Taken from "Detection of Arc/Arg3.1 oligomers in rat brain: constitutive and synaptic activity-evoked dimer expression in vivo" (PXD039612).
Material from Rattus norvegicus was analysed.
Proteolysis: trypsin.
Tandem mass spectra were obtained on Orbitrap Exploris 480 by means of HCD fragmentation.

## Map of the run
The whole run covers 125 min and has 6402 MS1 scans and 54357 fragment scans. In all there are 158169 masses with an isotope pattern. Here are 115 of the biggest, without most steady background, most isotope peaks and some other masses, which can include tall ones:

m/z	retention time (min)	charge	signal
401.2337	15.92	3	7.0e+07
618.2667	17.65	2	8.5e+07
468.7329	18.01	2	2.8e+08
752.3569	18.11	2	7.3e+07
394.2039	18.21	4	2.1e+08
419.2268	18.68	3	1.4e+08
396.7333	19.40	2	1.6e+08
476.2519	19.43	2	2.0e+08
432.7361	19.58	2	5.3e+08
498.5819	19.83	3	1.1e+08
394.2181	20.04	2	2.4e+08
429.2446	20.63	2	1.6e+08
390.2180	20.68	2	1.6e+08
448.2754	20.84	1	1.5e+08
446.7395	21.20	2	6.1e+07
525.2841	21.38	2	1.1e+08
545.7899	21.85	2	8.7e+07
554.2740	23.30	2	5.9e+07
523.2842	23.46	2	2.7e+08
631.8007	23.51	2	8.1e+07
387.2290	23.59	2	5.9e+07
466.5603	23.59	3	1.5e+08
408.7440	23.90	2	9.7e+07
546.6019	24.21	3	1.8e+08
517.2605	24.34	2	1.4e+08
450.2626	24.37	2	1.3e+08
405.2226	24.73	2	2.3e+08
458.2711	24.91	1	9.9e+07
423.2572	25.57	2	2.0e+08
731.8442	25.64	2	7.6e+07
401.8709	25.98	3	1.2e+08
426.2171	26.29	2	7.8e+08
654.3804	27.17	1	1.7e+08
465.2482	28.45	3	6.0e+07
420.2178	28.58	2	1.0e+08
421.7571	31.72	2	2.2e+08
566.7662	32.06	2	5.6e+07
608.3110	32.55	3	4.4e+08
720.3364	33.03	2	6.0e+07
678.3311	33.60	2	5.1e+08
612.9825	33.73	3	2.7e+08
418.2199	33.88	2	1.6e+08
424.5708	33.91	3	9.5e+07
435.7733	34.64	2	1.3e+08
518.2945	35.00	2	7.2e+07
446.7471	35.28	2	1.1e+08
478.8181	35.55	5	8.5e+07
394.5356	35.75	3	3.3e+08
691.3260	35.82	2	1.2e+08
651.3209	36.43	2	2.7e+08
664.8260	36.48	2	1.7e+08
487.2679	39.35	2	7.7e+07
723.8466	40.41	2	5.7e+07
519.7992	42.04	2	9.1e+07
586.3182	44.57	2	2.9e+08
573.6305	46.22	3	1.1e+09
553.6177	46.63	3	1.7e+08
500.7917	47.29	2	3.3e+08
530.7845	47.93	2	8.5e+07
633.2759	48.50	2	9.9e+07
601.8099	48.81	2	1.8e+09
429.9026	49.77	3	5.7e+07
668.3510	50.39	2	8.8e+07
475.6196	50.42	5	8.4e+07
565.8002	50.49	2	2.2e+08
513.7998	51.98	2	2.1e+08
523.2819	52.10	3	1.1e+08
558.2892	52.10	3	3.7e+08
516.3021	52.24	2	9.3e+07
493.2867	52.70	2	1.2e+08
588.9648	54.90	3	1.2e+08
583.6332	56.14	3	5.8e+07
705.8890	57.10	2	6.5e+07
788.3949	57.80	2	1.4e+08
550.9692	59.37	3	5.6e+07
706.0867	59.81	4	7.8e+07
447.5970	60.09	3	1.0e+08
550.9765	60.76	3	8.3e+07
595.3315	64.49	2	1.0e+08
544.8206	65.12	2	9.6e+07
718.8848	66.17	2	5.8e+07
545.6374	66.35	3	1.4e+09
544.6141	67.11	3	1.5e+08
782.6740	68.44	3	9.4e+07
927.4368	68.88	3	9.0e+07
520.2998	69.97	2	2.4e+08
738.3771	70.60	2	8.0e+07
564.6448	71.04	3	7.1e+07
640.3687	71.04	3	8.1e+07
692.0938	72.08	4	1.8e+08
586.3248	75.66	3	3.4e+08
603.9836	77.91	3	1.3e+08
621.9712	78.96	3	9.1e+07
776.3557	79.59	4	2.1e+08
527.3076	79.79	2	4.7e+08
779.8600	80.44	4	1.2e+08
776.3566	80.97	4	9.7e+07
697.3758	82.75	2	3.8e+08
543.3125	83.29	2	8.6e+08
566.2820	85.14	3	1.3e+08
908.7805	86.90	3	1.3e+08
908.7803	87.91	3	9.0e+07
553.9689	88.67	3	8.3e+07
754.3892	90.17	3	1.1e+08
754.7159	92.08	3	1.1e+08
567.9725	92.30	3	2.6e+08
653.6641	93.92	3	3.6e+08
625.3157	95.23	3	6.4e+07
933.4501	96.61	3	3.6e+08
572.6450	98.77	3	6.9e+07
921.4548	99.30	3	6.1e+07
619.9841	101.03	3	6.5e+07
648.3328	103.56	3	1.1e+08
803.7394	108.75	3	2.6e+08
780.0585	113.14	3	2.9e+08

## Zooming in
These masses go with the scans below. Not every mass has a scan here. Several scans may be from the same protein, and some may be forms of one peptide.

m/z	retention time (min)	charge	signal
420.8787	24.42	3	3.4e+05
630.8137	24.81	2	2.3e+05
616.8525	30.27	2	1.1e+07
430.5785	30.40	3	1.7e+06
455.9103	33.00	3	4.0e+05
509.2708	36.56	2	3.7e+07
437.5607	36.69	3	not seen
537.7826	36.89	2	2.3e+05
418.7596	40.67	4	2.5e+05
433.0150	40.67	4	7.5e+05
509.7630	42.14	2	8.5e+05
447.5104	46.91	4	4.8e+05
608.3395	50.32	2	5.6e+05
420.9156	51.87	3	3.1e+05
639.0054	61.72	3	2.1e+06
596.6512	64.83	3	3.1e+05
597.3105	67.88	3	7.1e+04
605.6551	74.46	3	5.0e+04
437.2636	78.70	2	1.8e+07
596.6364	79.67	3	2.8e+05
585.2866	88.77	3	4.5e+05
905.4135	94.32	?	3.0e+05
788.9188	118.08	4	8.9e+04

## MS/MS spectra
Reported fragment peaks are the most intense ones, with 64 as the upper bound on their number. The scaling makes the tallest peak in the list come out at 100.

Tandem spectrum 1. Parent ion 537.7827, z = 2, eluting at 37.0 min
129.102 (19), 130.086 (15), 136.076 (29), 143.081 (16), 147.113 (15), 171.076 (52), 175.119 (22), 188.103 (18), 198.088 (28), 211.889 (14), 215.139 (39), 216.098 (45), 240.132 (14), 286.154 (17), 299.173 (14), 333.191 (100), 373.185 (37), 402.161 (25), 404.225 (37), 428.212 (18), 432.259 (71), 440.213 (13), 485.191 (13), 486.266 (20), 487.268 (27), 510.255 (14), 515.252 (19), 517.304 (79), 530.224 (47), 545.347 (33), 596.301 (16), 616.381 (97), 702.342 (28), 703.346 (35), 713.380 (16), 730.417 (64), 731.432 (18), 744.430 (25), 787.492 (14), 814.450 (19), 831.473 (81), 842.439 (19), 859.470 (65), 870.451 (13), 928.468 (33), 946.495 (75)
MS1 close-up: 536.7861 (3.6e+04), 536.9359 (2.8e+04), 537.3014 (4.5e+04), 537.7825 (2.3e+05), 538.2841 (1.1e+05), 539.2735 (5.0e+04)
Ions assigned:
147.113 y1 +K
333.191 y2 +W
432.259 y3 +V
545.347 y4 +I
616.381 y5 +A
730.417 y6 +N
859.470 y7 +E
946.495 y8 +S
216.098 b2 +[+57.0215]-AS
530.224 b5 +ENA
928.468 b8 +IVW
129.102 y1-H2O
130.086 y1-NH3
842.439 y7-NH3
198.088 b2-H2O
188.103 a2
286.154 int. VW
299.173 int. NAI
402.161 int. SENA
428.212 int. ENAI
Sequences that fit:
* [+57.0215]-ASENAIVWK - strong
Protein: AP-2 complex subunit mu (Ap2m1, P84092)

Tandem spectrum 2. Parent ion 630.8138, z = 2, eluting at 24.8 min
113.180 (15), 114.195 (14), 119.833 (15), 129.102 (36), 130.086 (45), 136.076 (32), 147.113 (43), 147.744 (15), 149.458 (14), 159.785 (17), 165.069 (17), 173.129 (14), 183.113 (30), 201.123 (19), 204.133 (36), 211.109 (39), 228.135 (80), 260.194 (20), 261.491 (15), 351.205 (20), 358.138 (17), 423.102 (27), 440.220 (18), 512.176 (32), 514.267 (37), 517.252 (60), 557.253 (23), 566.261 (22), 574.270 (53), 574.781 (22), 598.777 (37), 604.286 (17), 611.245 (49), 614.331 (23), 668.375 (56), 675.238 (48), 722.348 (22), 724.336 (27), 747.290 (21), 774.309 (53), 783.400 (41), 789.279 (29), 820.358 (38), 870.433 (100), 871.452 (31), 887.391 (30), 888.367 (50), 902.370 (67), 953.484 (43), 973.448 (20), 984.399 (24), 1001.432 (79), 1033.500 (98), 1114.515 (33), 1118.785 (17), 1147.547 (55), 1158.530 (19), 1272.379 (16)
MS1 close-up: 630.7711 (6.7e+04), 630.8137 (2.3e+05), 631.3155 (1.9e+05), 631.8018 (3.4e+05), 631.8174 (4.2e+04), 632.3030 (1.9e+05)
Ions assigned:
147.113 y1 +K
260.194 y2 +I
668.375 y5 +H[+57.0215]DV
783.400 y6 +D
870.433 y7 +S
1033.500 y8 +Y
517.252 y8^2+
1147.547 y9 +N
574.270 y9^2+
228.135 b2 +LN
902.370 b7
1001.432 b8 +V
1114.515 b9 +I
129.102 y1-H2O
130.086 y1-NH3
211.109 b2-NH3
984.399 b8-NH3
512.176 int. SDH[+57.0215]D
136.076 imm Y
Sequences that fit:
* LNYSDH[+57.0215]DVIK - weak
* LNYSDHD[+57.0215]VIK - very weak
The site of the modification is ambiguous.
Protein: AP-2 complex subunit mu (Ap2m1, P84092), if the peptide is right

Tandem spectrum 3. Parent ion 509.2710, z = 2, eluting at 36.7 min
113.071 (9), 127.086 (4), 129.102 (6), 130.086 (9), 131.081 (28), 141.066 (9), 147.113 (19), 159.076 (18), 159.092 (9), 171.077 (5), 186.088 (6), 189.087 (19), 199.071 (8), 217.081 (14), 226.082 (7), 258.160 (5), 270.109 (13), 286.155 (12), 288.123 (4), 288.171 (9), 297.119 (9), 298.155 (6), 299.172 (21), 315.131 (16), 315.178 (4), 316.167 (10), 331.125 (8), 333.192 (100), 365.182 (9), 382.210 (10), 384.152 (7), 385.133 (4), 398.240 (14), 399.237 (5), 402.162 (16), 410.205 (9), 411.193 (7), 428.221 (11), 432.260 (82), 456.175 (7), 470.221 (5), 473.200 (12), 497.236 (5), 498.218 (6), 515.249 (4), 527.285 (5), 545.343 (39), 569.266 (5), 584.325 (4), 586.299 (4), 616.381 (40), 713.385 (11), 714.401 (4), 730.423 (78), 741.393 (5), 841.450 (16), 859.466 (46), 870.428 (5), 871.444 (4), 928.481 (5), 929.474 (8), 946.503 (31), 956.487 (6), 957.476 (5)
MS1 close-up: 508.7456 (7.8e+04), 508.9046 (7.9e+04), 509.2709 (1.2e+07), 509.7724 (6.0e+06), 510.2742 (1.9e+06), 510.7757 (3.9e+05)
Against scan 1, this peptide measures about 57.02 Da lighter. Shared peaks include that scan's y1, y2, y3, y4, y5, y6, y7 and y8. Shifted by that mass: that scan's b2 to 159.076, b5 to 473.200.
Ions assigned:
147.113 y1 +K
333.192 y2 +W
432.260 y3 +V
545.343 y4 +I
616.381 y5 +A
730.423 y6 +N
859.466 y7 +E
946.503 y8 +S
159.076 b2 +AS
288.123 b3 +E
402.162 b4 +N
473.200 b5 +A
129.102 y1-H2O
130.086 y1-NH3
316.167 y2-NH3
841.450 y7-H2O
928.481 y8-H2O
929.474 y8-NH3
141.066 b2-H2O
270.109 b3-H2O
384.152 b4-H2O
385.133 b4-NH3
456.175 b5-NH3
131.081 a2
186.088 int. NA
189.087 int. SE-CO
199.071 int. SE-H2O
217.081 int. SE
258.160 int. VW-CO
286.155 int. VW
297.119 int. ENA-H2O
299.172 int. NAI
315.131 int. ENA
331.125 int. SEN
398.240 int. NAIV
399.237 int. IVW
159.092 imm W
Sequences that fit:
* ASENAIVWK - very strong
Protein: AP-2 complex subunit mu (Ap2m1, P84092)

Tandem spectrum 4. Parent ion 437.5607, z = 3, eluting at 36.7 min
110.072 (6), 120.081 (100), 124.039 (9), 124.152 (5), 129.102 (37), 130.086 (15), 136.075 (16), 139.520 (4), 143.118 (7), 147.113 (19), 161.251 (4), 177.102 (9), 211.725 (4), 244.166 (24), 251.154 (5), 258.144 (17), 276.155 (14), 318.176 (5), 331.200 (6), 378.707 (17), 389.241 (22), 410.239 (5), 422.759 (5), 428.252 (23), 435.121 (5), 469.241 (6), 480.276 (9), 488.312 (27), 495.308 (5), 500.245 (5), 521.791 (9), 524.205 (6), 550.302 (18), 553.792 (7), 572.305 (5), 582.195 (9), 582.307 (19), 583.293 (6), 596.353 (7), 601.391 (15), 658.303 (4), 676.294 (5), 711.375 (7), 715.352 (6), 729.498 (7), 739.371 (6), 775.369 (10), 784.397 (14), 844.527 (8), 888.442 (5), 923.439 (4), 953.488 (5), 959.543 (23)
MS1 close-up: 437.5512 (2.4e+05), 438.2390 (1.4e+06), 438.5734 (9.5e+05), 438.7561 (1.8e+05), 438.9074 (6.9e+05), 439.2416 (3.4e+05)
Ions assigned:
147.113 y1 +K
276.155 y2 +E
389.241 y3 +I
488.312 y4 +V
601.391 y5 +I
729.498 y6 +K
844.527 y7 +D
422.759 y7^2+
959.543 y8 +N[+0.9840]
480.276 y8^2+
553.792 y9^2+ +M[+15.9949]
582.307 y10^2+ +G
582.195 b5
129.102 y1-H2O
130.086 y1-NH3
258.144 y2-H2O
521.791 y9-CH4SO^2+
550.302 y10-CH4SO^2+
177.102 a2
435.121 int. GM[+15.9949]N[+0.9840]D
120.081 imm F
Sequences that fit:
* FGM[+15.9949]N[+0.9840]DKIVIEK - very strong
Protein: AP-2 complex subunit mu (Ap2m1, P84092)

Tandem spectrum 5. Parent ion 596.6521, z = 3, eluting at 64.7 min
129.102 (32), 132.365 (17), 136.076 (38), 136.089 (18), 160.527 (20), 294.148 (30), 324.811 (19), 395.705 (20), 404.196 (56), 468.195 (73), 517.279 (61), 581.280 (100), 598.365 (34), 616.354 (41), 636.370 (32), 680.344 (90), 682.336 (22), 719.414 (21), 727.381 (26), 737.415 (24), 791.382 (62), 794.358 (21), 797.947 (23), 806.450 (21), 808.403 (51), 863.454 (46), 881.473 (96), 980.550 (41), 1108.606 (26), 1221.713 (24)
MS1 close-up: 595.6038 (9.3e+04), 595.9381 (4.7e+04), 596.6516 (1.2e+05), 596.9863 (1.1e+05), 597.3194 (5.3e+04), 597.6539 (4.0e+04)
Ions assigned:
294.148 y2 +M[+15.9949]K
468.195 y3 +C[+71.0371]
581.280 y4 +I
680.344 y5 +V
808.403 y6 +Q
636.370 b6
737.415 b7 +T
881.473 b9 +SG
980.550 b10 +V
1108.606 b11 +Q
129.102 y1-H2O
404.196 y3-CH4SO
517.279 y4-CH4SO
791.382 y6-NH3
719.414 b7-H2O
806.450 b8-H2O
863.454 b9-H2O
Sequences that fit:
* IPTPLNTSGVQVIC[+71.0371]M[+15.9949]K - moderate
Protein: AP-2 complex subunit mu (Ap2m1, P84092), if the peptide is right

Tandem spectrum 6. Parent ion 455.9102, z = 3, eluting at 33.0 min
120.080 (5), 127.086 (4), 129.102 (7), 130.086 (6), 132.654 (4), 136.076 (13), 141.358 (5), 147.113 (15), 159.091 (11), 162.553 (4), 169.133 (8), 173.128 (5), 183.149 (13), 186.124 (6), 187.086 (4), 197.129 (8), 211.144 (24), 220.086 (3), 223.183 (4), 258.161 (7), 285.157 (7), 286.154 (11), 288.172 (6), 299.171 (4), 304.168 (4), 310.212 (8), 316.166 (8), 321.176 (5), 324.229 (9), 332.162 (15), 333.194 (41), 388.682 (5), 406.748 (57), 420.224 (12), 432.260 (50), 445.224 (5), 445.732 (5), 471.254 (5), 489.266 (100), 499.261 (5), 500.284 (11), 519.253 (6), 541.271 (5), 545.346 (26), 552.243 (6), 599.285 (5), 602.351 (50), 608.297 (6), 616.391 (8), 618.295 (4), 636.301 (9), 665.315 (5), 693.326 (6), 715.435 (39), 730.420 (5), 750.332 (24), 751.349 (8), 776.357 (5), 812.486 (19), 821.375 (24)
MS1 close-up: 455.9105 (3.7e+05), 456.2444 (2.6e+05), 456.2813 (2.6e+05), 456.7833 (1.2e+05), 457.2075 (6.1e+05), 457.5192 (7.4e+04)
Relative to scan 1, the neutral mass is about 291.16 Da heavier. The peaks in common include scan 1's y1, y2, y3, y4, y5 and y6. Shifted by that mass: scan 1's b5 to 821.375 (b7 here).
Ions assigned:
147.113 y1 +K
333.194 y2 +W
432.260 y3 +V
545.346 y4 +I
616.391 y5 +A
730.420 y6 +N
420.224 b3 +[+57.0215]-YKA
636.301 b5 +SE
750.332 b6 +N
821.375 b7 +A
129.102 y1-H2O
130.086 y1-NH3
316.166 y2-NH3
332.162 b2-NH3
618.295 b5-H2O
299.171 int. NAI
136.076 imm Y
159.091 imm W
Sequences that fit:
* [+57.0215]-YKASENAIVWK - weak
* YK[+57.0215]ASENAIVWK - very weak
The site of the modification is ambiguous.
Protein: AP-2 complex subunit mu (Ap2m1, P84092), if the peptide is right

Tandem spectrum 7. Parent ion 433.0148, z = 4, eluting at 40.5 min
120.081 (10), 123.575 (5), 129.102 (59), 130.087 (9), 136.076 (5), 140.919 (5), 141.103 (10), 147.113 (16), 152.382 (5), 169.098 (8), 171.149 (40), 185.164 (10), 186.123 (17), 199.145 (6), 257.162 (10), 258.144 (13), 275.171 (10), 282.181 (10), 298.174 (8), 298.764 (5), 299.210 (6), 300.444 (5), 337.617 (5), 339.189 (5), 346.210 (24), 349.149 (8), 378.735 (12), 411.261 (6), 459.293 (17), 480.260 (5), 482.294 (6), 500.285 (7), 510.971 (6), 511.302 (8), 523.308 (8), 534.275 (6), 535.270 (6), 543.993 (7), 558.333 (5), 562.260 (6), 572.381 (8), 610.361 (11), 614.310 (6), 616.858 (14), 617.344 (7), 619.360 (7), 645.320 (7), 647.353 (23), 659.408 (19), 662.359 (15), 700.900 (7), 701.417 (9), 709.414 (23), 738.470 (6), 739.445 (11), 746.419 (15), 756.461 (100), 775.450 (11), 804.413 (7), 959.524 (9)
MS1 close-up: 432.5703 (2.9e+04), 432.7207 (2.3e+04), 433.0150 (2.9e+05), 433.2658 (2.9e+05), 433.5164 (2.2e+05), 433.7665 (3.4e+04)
Ions assigned:
147.113 y1 +K
275.171 y2 +Q
346.210 y3 +A
459.293 y4 +L
572.381 y5 +L
659.408 y6 +S
756.461 y7 +P
378.735 y7^2+
616.858 y11^2+
709.414 y12^2+ +K[+57.0215]
510.971 y13^3+ +I
543.993 y14^3+ +V
199.145 b2 +VV
129.102 y1-H2O
130.087 y1-NH3
257.162 y2-H2O
258.144 y2-NH3
739.445 y7-NH3
700.900 y12-NH3^2+
171.149 a2
299.210 int. IK[+57.0215]
349.149 int. SNF
411.261 int. PSLL
482.294 int. PSLLA
500.285 int. IK[+57.0215]SN
120.081 imm F
511.302 y13^3+ isotope
Sequences that fit:
* VVIK[+57.0215]SNFKPSLLAQK - weak
* VVIKSNFK[+57.0215]PSLLAQK - very weak
* [+57.0215]-VVIKSNFKPSLLAQK - very weak
The site of the modification is ambiguous.
Protein: AP-2 complex subunit mu (Ap2m1, P84092), if the peptide is right

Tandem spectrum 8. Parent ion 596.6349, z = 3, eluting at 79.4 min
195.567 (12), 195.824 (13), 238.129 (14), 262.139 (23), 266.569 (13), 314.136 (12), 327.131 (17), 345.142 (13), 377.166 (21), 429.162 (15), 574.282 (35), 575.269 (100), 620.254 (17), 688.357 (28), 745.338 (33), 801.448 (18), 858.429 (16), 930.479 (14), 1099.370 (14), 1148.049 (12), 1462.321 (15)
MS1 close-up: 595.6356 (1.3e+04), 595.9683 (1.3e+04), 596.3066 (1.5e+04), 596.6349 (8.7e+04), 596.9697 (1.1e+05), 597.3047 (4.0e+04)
Ions assigned:
262.139 y2 +DK
377.166 y3 +N[+0.9840]
575.269 y5 +PT
688.357 y6 +L
801.448 y7 +L
930.479 y8 +E
345.142 b3 +ESQ
745.338 b7
858.429 b8 +I
327.131 b3-H2O
314.136 int. PTN[+0.9840]
429.162 int. PTN[+0.9840]D
Sequences that fit:
* ESQISAEIELLPTN[+0.9840]DK - very strong
Protein: AP-2 complex subunit mu (Ap2m1, P84092)

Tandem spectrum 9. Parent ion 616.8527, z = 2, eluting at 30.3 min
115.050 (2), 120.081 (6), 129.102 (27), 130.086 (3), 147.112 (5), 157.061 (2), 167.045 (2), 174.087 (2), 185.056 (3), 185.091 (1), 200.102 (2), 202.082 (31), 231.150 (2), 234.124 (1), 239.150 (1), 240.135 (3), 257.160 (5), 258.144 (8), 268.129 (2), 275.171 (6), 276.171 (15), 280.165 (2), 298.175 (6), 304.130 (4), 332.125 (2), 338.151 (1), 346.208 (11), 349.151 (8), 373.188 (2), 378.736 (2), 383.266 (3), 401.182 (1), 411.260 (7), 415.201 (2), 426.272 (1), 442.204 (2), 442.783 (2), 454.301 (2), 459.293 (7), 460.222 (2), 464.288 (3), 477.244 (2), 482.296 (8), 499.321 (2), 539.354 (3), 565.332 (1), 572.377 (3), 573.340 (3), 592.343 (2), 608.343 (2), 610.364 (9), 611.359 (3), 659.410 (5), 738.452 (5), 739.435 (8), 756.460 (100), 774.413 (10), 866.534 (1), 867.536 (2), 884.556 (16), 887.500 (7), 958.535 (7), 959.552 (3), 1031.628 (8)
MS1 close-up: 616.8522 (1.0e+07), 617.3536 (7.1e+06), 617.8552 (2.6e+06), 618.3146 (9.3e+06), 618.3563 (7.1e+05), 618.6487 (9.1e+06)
Ions assigned:
147.112 y1 +K
275.171 y2 +Q
346.208 y3 +A
459.293 y4 +L
572.377 y5 +L
659.410 y6 +S
756.460 y7 +P
378.736 y7^2+
884.556 y8 +K
442.783 y8^2+
1031.628 y9 +F
573.340 y10^2+ +N
202.082 b2 +SN
349.151 b3 +F
477.244 b4 +K
774.413 b7 +PSL
887.500 b8 +L
958.535 b9 +A
129.102 y1-H2O
130.086 y1-NH3
257.160 y2-H2O
258.144 y2-NH3
738.452 y7-H2O
739.435 y7-NH3
867.536 y8-NH3
185.056 b2-NH3
332.125 b3-NH3
460.222 b4-NH3
174.087 a2
608.343 prec-NH3^2+
185.091 int. PS
200.102 int. AQ
276.171 int. FK
280.165 int. PSL-H2O
298.175 int. PSL
411.260 int. PSLL
426.272 int. KPSL
482.296 int. PSLLA
120.081 imm F
Sequences that fit:
* SNFKPSLLAQK - very strong
Protein: AP-2 complex subunit mu (Ap2m1, P84092)

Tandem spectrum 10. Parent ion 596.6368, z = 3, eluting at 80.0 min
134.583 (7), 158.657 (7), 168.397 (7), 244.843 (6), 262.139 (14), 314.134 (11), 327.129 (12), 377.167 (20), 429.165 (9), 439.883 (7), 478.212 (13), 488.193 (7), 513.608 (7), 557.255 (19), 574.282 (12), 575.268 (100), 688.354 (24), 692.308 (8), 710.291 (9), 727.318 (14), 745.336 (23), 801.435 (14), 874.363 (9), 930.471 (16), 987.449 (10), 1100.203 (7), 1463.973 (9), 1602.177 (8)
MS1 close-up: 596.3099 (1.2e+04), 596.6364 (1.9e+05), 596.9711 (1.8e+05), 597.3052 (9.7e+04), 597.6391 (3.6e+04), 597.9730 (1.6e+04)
Same precursor as scan 8. The peaks in common include scan 8's b7, y2, y3, y5, y6, y7 and y8.
Ions assigned:
262.139 y2 +DK
377.167 y3 +N[+0.9840]
478.212 y4 +T
575.268 y5 +P
688.354 y6 +L
801.435 y7 +L
930.471 y8 +E
745.336 b7
987.449 b9 +IE
557.255 y5-H2O
327.129 b3-H2O
727.318 b7-H2O
314.134 int. PTN[+0.9840]
Sequences that fit:
* ESQISAEIELLPTN[+0.9840]DK - very strong
Protein: AP-2 complex subunit mu (Ap2m1, P84092)

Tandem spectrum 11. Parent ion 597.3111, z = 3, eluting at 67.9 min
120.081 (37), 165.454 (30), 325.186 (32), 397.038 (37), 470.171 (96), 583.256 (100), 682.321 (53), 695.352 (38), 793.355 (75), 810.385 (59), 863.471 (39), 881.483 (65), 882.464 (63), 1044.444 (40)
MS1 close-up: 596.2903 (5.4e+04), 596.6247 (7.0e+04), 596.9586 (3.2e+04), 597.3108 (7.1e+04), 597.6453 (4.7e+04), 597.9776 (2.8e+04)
Ions assigned:
470.171 y3 +C[+57.0215]M[+31.9898]K
583.256 y4 +I
682.321 y5 +V
810.385 y6 +Q
881.483 b9
793.355 y6-NH3
863.471 b9-H2O
325.186 int. PLN
Sequences that fit:
* IPTPLNTSGVQVIC[+57.0215]M[+31.9898]K - weak
Protein: AP-2 complex subunit mu (Ap2m1, P84092), if the peptide is right

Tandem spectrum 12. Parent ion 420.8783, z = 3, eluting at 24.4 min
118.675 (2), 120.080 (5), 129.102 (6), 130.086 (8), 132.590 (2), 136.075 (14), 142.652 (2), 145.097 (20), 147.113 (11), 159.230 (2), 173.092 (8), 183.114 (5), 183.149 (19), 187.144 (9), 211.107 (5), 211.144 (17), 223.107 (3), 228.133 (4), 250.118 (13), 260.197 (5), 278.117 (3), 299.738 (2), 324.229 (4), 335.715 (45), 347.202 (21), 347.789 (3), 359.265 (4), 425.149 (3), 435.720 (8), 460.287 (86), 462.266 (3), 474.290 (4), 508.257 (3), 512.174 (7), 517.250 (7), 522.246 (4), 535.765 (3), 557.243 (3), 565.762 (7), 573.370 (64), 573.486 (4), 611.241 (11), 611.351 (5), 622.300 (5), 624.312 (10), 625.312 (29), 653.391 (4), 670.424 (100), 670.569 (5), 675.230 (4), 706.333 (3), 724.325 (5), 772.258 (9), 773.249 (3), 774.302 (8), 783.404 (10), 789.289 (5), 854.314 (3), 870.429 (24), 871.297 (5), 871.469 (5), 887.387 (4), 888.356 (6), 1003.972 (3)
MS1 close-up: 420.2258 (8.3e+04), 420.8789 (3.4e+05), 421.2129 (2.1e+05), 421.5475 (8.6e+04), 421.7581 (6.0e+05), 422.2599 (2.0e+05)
Ions assigned:
147.113 y1 +K
260.197 y2 +I
359.265 y3 +V
474.290 y4 +D
611.351 y5 +H
783.404 y6 +D[+57.0215]
870.429 y7 +S
435.720 y7^2+
517.250 y8^2+ +Y
228.133 b2 +LN
129.102 y1-H2O
130.086 y1-NH3
565.762 y9-NH3^2+
211.107 b2-NH3
136.075 imm Y
Sequences that fit:
* LNYSD[+57.0215]HDVIK - moderate
Protein: AP-2 complex subunit mu (Ap2m1, P84092), if the peptide is right

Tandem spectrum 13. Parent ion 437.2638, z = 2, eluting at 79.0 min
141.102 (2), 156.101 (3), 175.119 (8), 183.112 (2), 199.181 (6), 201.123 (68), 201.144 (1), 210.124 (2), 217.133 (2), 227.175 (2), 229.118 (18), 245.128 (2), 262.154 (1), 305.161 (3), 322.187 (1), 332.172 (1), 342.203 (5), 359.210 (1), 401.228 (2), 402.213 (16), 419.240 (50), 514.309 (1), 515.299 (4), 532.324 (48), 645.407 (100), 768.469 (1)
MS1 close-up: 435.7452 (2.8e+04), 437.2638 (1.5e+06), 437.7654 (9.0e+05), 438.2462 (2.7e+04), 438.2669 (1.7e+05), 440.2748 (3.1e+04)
Ions assigned:
175.119 y1 +R
322.187 y2 +F
419.240 y3 +P
532.324 y4 +L
645.407 y5 +I
229.118 b2 +DI
342.203 b3 +I
305.161 y2-NH3
401.228 y3-H2O
402.213 y3-NH3
515.299 y4-NH3
201.123 a2
199.181 int. II-CO
217.133 int. PF-CO
227.175 int. II
245.128 int. PF
Sequences that fit:
* DIILPFR - very strong
Protein: AP-2 complex subunit mu (Ap2m1, P84092)

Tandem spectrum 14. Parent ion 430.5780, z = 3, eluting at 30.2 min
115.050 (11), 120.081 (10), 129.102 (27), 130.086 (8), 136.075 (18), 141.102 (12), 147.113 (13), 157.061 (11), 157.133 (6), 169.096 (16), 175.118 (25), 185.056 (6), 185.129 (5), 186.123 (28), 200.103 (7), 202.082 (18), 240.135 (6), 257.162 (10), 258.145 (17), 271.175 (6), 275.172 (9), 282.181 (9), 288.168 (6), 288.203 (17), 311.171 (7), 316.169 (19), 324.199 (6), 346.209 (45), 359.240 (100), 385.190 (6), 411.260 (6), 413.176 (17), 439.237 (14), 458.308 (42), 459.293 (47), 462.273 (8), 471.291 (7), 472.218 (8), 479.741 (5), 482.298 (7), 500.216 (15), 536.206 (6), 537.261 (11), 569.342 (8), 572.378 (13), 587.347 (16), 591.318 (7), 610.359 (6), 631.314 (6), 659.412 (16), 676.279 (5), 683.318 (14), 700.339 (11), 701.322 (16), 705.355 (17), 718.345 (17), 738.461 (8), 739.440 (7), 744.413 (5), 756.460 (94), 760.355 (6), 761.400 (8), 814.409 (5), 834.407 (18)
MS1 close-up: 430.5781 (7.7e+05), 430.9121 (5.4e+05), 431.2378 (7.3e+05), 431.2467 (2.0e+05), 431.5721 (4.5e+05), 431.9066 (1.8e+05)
Relative to scan 9, the neutral mass is about 57.02 Da heavier. The peaks in common include that scan's b2, y1, y2, y3, y4, y5, y6 and y7. Shifted by that mass, divided by the ion's charge: scan 9's y8^2+ to 471.291.
Ions assigned:
147.113 y1 +K
275.172 y2 +Q
346.209 y3 +A
459.293 y4 +L
572.378 y5 +L
659.412 y6 +S
756.460 y7 +P
471.291 y8^2+ +K[+57.0215]
202.082 b2 +SN
631.314 b5 +FK[+57.0215]P
316.169 b5^2+
718.345 b6 +S
129.102 y1-H2O
130.086 y1-NH3
257.162 y2-H2O
258.145 y2-NH3
738.461 y7-H2O
739.440 y7-NH3
185.056 b2-NH3
700.339 b6-H2O
701.322 b6-NH3
814.409 b7-NH3
411.260 int. PSLL
482.298 int. PSLLA
610.359 int. PSLLAQ
120.081 imm F
Sequences that fit:
* SNFK[+57.0215]PSLLAQK - strong
Protein: AP-2 complex subunit mu (Ap2m1, P84092)

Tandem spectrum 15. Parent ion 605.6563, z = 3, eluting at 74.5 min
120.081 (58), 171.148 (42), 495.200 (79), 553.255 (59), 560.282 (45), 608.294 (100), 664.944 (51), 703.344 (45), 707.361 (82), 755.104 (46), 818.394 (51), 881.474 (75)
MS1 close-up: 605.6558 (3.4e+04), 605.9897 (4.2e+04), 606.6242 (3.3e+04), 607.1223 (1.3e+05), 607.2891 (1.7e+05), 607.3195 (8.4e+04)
Ions assigned:
495.200 y3 +C[+57.0215]M[+57.0215]K
608.294 y4 +I
707.361 y5 +V
881.474 b9
818.394 y6-NH3
Sequences that fit:
* IPTPLNTSGVQVIC[+57.0215]M[+57.0215]K - very weak
* IPTPLNTSGVQVIC[+57.0215]MK[+57.0215] - very weak
The site of the modification is ambiguous.
Protein: AP-2 complex subunit mu (Ap2m1, P84092), if the peptide is right

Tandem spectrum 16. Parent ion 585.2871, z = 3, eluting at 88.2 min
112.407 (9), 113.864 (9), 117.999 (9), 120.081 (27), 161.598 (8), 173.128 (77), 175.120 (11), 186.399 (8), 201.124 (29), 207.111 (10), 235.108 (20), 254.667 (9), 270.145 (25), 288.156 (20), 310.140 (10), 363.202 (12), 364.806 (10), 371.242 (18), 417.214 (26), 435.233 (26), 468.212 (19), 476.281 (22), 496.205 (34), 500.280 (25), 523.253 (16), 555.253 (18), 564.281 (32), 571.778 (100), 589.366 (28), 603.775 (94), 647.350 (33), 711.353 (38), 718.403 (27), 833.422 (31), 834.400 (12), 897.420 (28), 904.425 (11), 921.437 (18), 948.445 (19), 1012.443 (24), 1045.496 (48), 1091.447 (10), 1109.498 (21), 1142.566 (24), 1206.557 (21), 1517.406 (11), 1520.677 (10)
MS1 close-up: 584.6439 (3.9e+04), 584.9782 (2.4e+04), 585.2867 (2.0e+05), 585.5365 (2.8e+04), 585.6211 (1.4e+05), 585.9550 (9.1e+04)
Ions assigned:
175.120 y1 +R
435.233 y3 +LM[+15.9949]
564.281 y4 +E
711.353 y5 +F
897.420 y7 +GE
1012.443 y8 +D
1109.498 y9 +P
555.253 y9^2+
1206.557 y10 +P
603.775 y10^2+
201.124 b2 +SI
288.156 b3 +S
371.242 y3-CH4SO
500.280 y4-CH4SO
647.350 y5-CH4SO
833.422 y7-CH4SO
948.445 y8-CH4SO
1045.496 y9-CH4SO
523.253 y9-CH4SO^2+
571.778 y10-CH4SO^2+
270.145 b3-H2O
417.214 b4-H2O
173.128 a2
207.111 int. SF-CO
235.108 int. SF
310.140 int. PPD
496.205 int. PPDGE
120.081 imm F
Sequences that fit:
* SISFIPPDGEFELM[+15.9949]R - very strong
Protein: AP-2 complex subunit mu (Ap2m1, P84092)

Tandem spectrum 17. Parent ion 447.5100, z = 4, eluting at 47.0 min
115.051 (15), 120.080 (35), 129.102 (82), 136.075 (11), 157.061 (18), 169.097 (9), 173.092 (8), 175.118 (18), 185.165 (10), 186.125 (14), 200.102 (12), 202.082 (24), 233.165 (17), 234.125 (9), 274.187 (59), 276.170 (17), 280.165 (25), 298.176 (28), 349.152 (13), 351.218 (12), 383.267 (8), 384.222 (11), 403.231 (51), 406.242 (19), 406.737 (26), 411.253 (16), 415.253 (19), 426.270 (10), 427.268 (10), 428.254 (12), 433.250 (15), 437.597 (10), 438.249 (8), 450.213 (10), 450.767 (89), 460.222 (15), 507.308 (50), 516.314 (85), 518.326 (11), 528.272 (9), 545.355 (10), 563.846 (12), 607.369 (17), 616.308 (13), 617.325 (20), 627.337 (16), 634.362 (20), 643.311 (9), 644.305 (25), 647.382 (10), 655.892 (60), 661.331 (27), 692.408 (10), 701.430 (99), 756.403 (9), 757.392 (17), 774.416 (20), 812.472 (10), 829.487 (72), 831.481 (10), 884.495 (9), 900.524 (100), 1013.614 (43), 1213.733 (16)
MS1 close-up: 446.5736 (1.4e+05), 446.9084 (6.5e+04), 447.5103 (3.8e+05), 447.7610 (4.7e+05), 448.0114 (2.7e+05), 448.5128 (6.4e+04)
Against scan 9, this peptide measures about 554.32 Da heavier. Recurring here: that scan's b2, b3 and b7. Moved by the same mass: scan 9's y1 to 701.430 (y5 here), y2 to 829.487 (y6 here), y3 to 900.524 (y7 here), y4 to 1013.614 (y8 here), y6 to 1213.733 (y10 here).
Ions assigned:
175.118 y1 +R
274.187 y2 +V
403.231 y3 +E
516.314 y4 +I
701.430 y5 +K[+57.0215]
351.218 y5^2+
829.487 y6 +Q
415.253 y6^2+
900.524 y7 +A
450.767 y7^2+
1013.614 y8 +L
507.308 y8^2+
563.846 y9^2+ +L
1213.733 y10 +S
607.369 y10^2+
655.892 y11^2+ +P
437.597 y11^3+
202.082 b2 +SN
349.152 b3 +F
661.331 b6 +KPS
774.416 b7 +L
812.472 y6-NH3
406.242 y6-H2O^2+
406.737 y6-NH3^2+
647.382 y11-NH3^2+
460.222 b4-NH3
643.311 b6-H2O
644.305 b6-NH3
756.403 b7-H2O
757.392 b7-NH3
200.102 int. AQ
276.170 int. FK
280.165 int. PSL-H2O
298.176 int. PSL
426.270 int. KPSL
427.268 int. QK[+57.0215]I
120.080 imm F
Sequences that fit:
* SNFKPSLLAQK[+57.0215]IEVR - strong
Protein: AP-2 complex subunit mu (Ap2m1, P84092)

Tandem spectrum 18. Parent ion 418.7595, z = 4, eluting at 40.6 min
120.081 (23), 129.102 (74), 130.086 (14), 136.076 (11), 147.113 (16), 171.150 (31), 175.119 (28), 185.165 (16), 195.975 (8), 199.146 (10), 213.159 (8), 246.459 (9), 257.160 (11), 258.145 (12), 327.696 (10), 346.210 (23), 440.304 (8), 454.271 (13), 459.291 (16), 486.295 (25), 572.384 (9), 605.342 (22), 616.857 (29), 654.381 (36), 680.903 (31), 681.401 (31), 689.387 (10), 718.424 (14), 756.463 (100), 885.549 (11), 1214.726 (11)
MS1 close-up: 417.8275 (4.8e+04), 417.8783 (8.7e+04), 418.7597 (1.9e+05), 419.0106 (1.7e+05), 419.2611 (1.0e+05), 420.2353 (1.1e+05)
Compared with scan 14, this peptide measures about 382.30 Da heavier. The peaks in common include scan 14's y1, y3, y4, y5 and y7.
Ions assigned:
147.113 y1 +K
346.210 y3 +AQ
459.291 y4 +L
572.384 y5 +L
756.463 y7 +PS
616.857 y11^2+
680.903 y12^2+ +K
454.271 y12^3+
199.146 b2 +VV
129.102 y1-H2O
130.086 y1-NH3
257.160 y2-H2O
258.145 y2-NH3
171.150 a2
185.165 int. VI-CO
213.159 int. VI
120.081 imm F
681.401 y12^2+ isotope
Sequences that fit:
* VVIKSNFKPSLLAQK - very strong
Protein: AP-2 complex subunit mu (Ap2m1, P84092)

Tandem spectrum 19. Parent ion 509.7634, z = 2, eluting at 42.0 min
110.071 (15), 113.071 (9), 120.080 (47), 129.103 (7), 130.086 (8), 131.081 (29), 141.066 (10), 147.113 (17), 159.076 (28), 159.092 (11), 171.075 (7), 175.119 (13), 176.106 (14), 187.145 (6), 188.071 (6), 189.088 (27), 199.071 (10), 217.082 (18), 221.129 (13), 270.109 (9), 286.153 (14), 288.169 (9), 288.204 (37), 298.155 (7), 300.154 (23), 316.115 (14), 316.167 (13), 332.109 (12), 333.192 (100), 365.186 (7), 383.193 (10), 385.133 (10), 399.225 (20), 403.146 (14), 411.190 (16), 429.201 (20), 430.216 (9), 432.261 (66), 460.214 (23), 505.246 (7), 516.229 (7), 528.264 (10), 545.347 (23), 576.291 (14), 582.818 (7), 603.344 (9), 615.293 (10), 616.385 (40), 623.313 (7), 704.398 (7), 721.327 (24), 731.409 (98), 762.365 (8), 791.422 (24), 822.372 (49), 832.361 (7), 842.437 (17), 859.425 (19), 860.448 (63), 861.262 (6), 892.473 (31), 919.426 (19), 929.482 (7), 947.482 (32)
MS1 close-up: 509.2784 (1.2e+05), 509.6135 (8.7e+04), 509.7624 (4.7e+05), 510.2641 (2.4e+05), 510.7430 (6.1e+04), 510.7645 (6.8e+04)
Relative to scan 3, the neutral mass is about 0.98 Da heavier. Shared peaks include that scan's b2, y1, y2, y3, y4 and y5. Shifted by that mass: that scan's b4 to 403.146, y6 to 731.409, y7 to 860.448, y8 to 947.482.
Ions assigned:
147.113 y1 +K
333.192 y2 +W
432.261 y3 +V
545.347 y4 +I
616.385 y5 +A
731.409 y6 +N[+0.9840]
860.448 y7 +E
947.482 y8 +S
159.076 b2 +AS
403.146 b4 +EN[+0.9840]
129.103 y1-H2O
130.086 y1-NH3
316.167 y2-NH3
842.437 y7-H2O
929.482 y8-H2O
141.066 b2-H2O
270.109 b3-H2O
385.133 b4-H2O
131.081 a2
189.088 int. SE-CO
199.071 int. SE-H2O
217.082 int. SE
286.153 int. VW
300.154 int. N[+0.9840]AI
316.115 int. EN[+0.9840]A
332.109 int. SEN[+0.9840]
399.225 int. N[+0.9840]AIV
429.201 int. EN[+0.9840]AI
159.092 imm W
Sequences that fit:
* ASEN[+0.9840]AIVWK - very strong
Protein: AP-2 complex subunit mu (Ap2m1, P84092)

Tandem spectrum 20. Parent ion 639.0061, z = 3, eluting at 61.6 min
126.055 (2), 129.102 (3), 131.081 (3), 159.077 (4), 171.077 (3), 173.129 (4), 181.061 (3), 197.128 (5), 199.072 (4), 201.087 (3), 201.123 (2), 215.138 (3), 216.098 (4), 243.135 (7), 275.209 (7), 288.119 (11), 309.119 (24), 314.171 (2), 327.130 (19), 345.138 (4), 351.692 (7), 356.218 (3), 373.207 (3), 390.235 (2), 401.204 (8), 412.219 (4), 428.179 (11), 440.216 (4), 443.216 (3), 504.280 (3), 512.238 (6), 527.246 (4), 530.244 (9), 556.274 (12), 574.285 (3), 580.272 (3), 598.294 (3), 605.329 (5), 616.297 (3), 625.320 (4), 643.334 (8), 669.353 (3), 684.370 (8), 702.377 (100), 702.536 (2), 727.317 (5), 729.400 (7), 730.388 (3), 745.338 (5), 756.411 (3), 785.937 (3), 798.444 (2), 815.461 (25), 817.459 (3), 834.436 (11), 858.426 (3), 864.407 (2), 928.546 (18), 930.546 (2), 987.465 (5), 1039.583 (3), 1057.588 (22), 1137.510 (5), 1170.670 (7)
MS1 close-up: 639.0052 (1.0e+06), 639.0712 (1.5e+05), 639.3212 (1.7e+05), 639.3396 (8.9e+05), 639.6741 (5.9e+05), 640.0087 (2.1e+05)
Compared with scan 10, the neutral mass is about 127.11 Da heavier. The peaks in common include that scan's b7 and b9. Moved by the same mass: scan 10's y3 to 504.280 (y4 here), y4 to 605.329 (y5 here), y5 to 702.377 (y6 here), y6 to 815.461 (y7 here), y7 to 928.546 (y8 here).
Ions assigned:
275.209 y2 +KK
390.235 y3 +D
504.280 y4 +N
605.329 y5 +T
702.377 y6 +P
351.692 y6^2+
815.461 y7 +L
928.546 y8 +L
1057.588 y9 +E
1170.670 y10 +I
729.400 y13^2+ +SAE
785.937 y14^2+ +I
345.138 b3 +ESQ
616.297 b6 +ISA
745.338 b7 +E
858.426 b8 +I
987.465 b9 +E
129.102 y1-H2O
373.207 y3-NH3
684.370 y6-H2O
798.444 y7-NH3
1039.583 y9-H2O
199.072 b2-H2O
327.130 b3-H2O
440.216 b4-H2O
527.246 b5-H2O
727.317 b7-H2O
131.081 int. SA-CO
159.077 int. SA
173.129 int. IS-CO
201.087 int. AE
201.123 int. IS
215.138 int. EI-CO
216.098 int. SQ
243.135 int. EI
288.119 int. SAE
314.171 int. AEI
356.218 int. IEL
401.204 int. ISAE
428.179 int. PTND
443.216 int. AEIE
556.274 int. PTNDK
Sequences that fit:
* ESQISAEIELLPTNDKK - very strong
Protein: AP-2 complex subunit mu (Ap2m1, P84092)

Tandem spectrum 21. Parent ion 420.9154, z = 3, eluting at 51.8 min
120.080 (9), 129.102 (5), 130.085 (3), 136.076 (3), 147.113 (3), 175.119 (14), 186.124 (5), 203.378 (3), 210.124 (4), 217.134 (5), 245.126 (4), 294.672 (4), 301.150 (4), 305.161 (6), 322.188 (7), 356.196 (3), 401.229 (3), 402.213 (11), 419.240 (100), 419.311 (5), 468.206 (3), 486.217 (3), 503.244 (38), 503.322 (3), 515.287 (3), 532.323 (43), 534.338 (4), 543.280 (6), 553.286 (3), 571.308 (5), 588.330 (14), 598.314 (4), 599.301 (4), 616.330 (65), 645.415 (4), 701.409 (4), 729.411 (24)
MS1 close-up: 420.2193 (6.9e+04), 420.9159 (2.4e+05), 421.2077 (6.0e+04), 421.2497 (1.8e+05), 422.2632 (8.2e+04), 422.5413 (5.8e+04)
Relative to scan 13, this peptide measures about 387.21 Da heavier. Recurring here: scan 13's y1, y2, y3, y4 and y5. Shifted by that mass: scan 13's b2 to 616.330 (b5 here), b3 to 729.411 (b6 here).
Ions assigned:
175.119 y1 +R
322.188 y2 +F
419.240 y3 +P
210.124 y3^2+
532.323 y4 +L
645.415 y5 +I
503.244 b4
616.330 b5 +I
729.411 b6 +I
305.161 y2-NH3
401.229 y3-H2O
402.213 y3-NH3
486.217 b4-NH3
598.314 b5-H2O
599.301 b5-NH3
588.330 a5
217.134 int. PF-CO
245.126 int. PF
120.080 imm F
Sequences that fit:
* [+57.0215]-TTKDIILPFR - moderate
* TTK[+57.0215]DIILPFR - very weak
The site of the modification is ambiguous.
Protein: AP-2 complex subunit mu (Ap2m1, P84092), if the peptide is right

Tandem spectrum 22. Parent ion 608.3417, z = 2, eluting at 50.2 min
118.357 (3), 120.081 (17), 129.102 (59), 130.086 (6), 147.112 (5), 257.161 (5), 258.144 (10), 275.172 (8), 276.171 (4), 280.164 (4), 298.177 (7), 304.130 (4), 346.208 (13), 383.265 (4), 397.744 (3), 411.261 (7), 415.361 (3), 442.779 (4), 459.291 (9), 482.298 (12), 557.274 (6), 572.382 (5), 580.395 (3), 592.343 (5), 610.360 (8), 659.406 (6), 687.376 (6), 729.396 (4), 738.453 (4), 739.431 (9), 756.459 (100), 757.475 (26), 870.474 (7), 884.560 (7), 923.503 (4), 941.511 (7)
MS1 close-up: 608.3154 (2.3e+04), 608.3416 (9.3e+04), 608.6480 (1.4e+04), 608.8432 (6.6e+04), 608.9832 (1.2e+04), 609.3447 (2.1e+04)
Against scan 9, this peptide measures about 17.02 Da lighter. The peaks in common include that scan's y2, y3, y4, y5, y6, y7, y8 and y8^2+. Shifted by that mass: that scan's b8 to 870.474, b9 to 941.511.
Ions assigned:
147.112 y1 +K
275.172 y2 +Q
346.208 y3 +A
459.291 y4 +L
572.382 y5 +L
659.406 y6 +S
756.459 y7 +P
884.560 y8 +K
442.779 y8^2+
557.274 b5
870.474 b8 +SLL
941.511 b9 +A
129.102 y1-H2O
130.086 y1-NH3
257.161 y2-H2O
258.144 y2-NH3
738.453 y7-H2O
739.431 y7-NH3
923.503 b9-H2O
304.130 a3
276.171 int. FK
280.164 int. PSL-H2O
298.177 int. PSL
411.261 int. PSLL
482.298 int. PSLLA
610.360 int. PSLLAQ
120.081 imm F
Sequences that fit:
* SN[-17.0265]FKPSLLAQK - moderate
Protein: AP-2 complex subunit mu (Ap2m1, P84092), if the peptide is right

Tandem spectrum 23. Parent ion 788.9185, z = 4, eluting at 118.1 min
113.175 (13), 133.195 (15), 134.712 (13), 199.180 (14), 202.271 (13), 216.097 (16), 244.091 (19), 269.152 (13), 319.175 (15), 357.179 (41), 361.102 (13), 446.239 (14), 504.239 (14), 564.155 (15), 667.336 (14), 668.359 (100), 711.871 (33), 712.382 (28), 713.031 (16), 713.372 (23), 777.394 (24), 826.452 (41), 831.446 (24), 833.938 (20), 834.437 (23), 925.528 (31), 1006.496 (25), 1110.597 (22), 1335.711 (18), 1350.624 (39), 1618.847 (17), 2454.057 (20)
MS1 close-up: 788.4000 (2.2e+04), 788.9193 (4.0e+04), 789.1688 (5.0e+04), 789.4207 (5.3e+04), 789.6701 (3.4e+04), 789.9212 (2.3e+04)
Ions assigned:
319.175 y3 +SGR
713.372 y7
826.452 y8 +L
925.528 y9 +V
1110.597 y11 +GQ
1335.711 y13 +PQ
668.359 y13^2+
711.871 y14^2+ +S
777.394 y15^2+ +M
833.938 y16^2+ +L
244.091 b2 +NE
357.179 b3 +L
504.239 b4 +F
269.152 y5-H2O^2+
216.097 a2
834.437 y16^2+ isotope
Sequences that fit:
* NELFLDVLESVNLLMSPQGQVLSAHVSGR - strong
Protein: AP-2 complex subunit mu (Ap2m1, P84092)

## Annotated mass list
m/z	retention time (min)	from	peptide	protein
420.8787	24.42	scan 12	LNYSD[+57.0215]HDVIK (uncertain)	Ap2m1, if the peptide is right
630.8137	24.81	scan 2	LNYSDH[+57.0215]DVIK (only a guess)	Ap2m1, if the peptide is right
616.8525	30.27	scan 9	SNFKPSLLAQK	Ap2m1
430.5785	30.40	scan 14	SNFK[+57.0215]PSLLAQK	Ap2m1
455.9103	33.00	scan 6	[+57.0215]-YKASENAIVWK (uncertain)	Ap2m1, if the peptide is right
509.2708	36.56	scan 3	ASENAIVWK	Ap2m1
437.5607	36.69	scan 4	FGM[+15.9949]N[+0.9840]DKIVIEK	Ap2m1
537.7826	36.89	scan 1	[+57.0215]-ASENAIVWK	Ap2m1
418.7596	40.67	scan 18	VVIKSNFKPSLLAQK	Ap2m1
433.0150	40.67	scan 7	VVIK[+57.0215]SNFKPSLLAQK (uncertain)	Ap2m1, if the peptide is right
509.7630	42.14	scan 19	ASEN[+0.9840]AIVWK	Ap2m1
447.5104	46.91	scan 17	SNFKPSLLAQK[+57.0215]IEVR	Ap2m1
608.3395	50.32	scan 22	SN[-17.0265]FKPSLLAQK (uncertain)	Ap2m1, if the peptide is right
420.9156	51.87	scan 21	[+57.0215]-TTKDIILPFR (uncertain)	Ap2m1, if the peptide is right
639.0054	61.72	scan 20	ESQISAEIELLPTNDKK	Ap2m1
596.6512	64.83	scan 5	IPTPLNTSGVQVIC[+71.0371]M[+15.9949]K (uncertain)	Ap2m1, if the peptide is right
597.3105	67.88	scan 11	IPTPLNTSGVQVIC[+57.0215]M[+31.9898]K (only a guess)	Ap2m1, if the peptide is right
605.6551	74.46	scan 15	IPTPLNTSGVQVIC[+57.0215]M[+57.0215]K (only a guess)	Ap2m1, if the peptide is right
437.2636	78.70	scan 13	DIILPFR	Ap2m1
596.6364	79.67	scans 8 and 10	ESQISAEIELLPTN[+0.9840]DK	Ap2m1
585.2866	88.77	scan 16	SISFIPPDGEFELM[+15.9949]R	Ap2m1
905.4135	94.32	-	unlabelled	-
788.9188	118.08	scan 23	NELFLDVLESVNLLMSPQGQVLSAHVSGR	Ap2m1

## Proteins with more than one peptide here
- Scans 1, 3, 4, 8, 9, 10, 13, 14, 16, 17, 18, 19, 20 and 23: 10 peptides of AP-2 complex subunit mu (Ap2m1, P84092). These scans cover residues 171-199, 214-224, 262-276, 282-288, 305-323, 346-354 and 363-379 of its 435 residues. Scans 2, 5, 6, 7, 11, 12, 15, 21 and 22 may belong here too.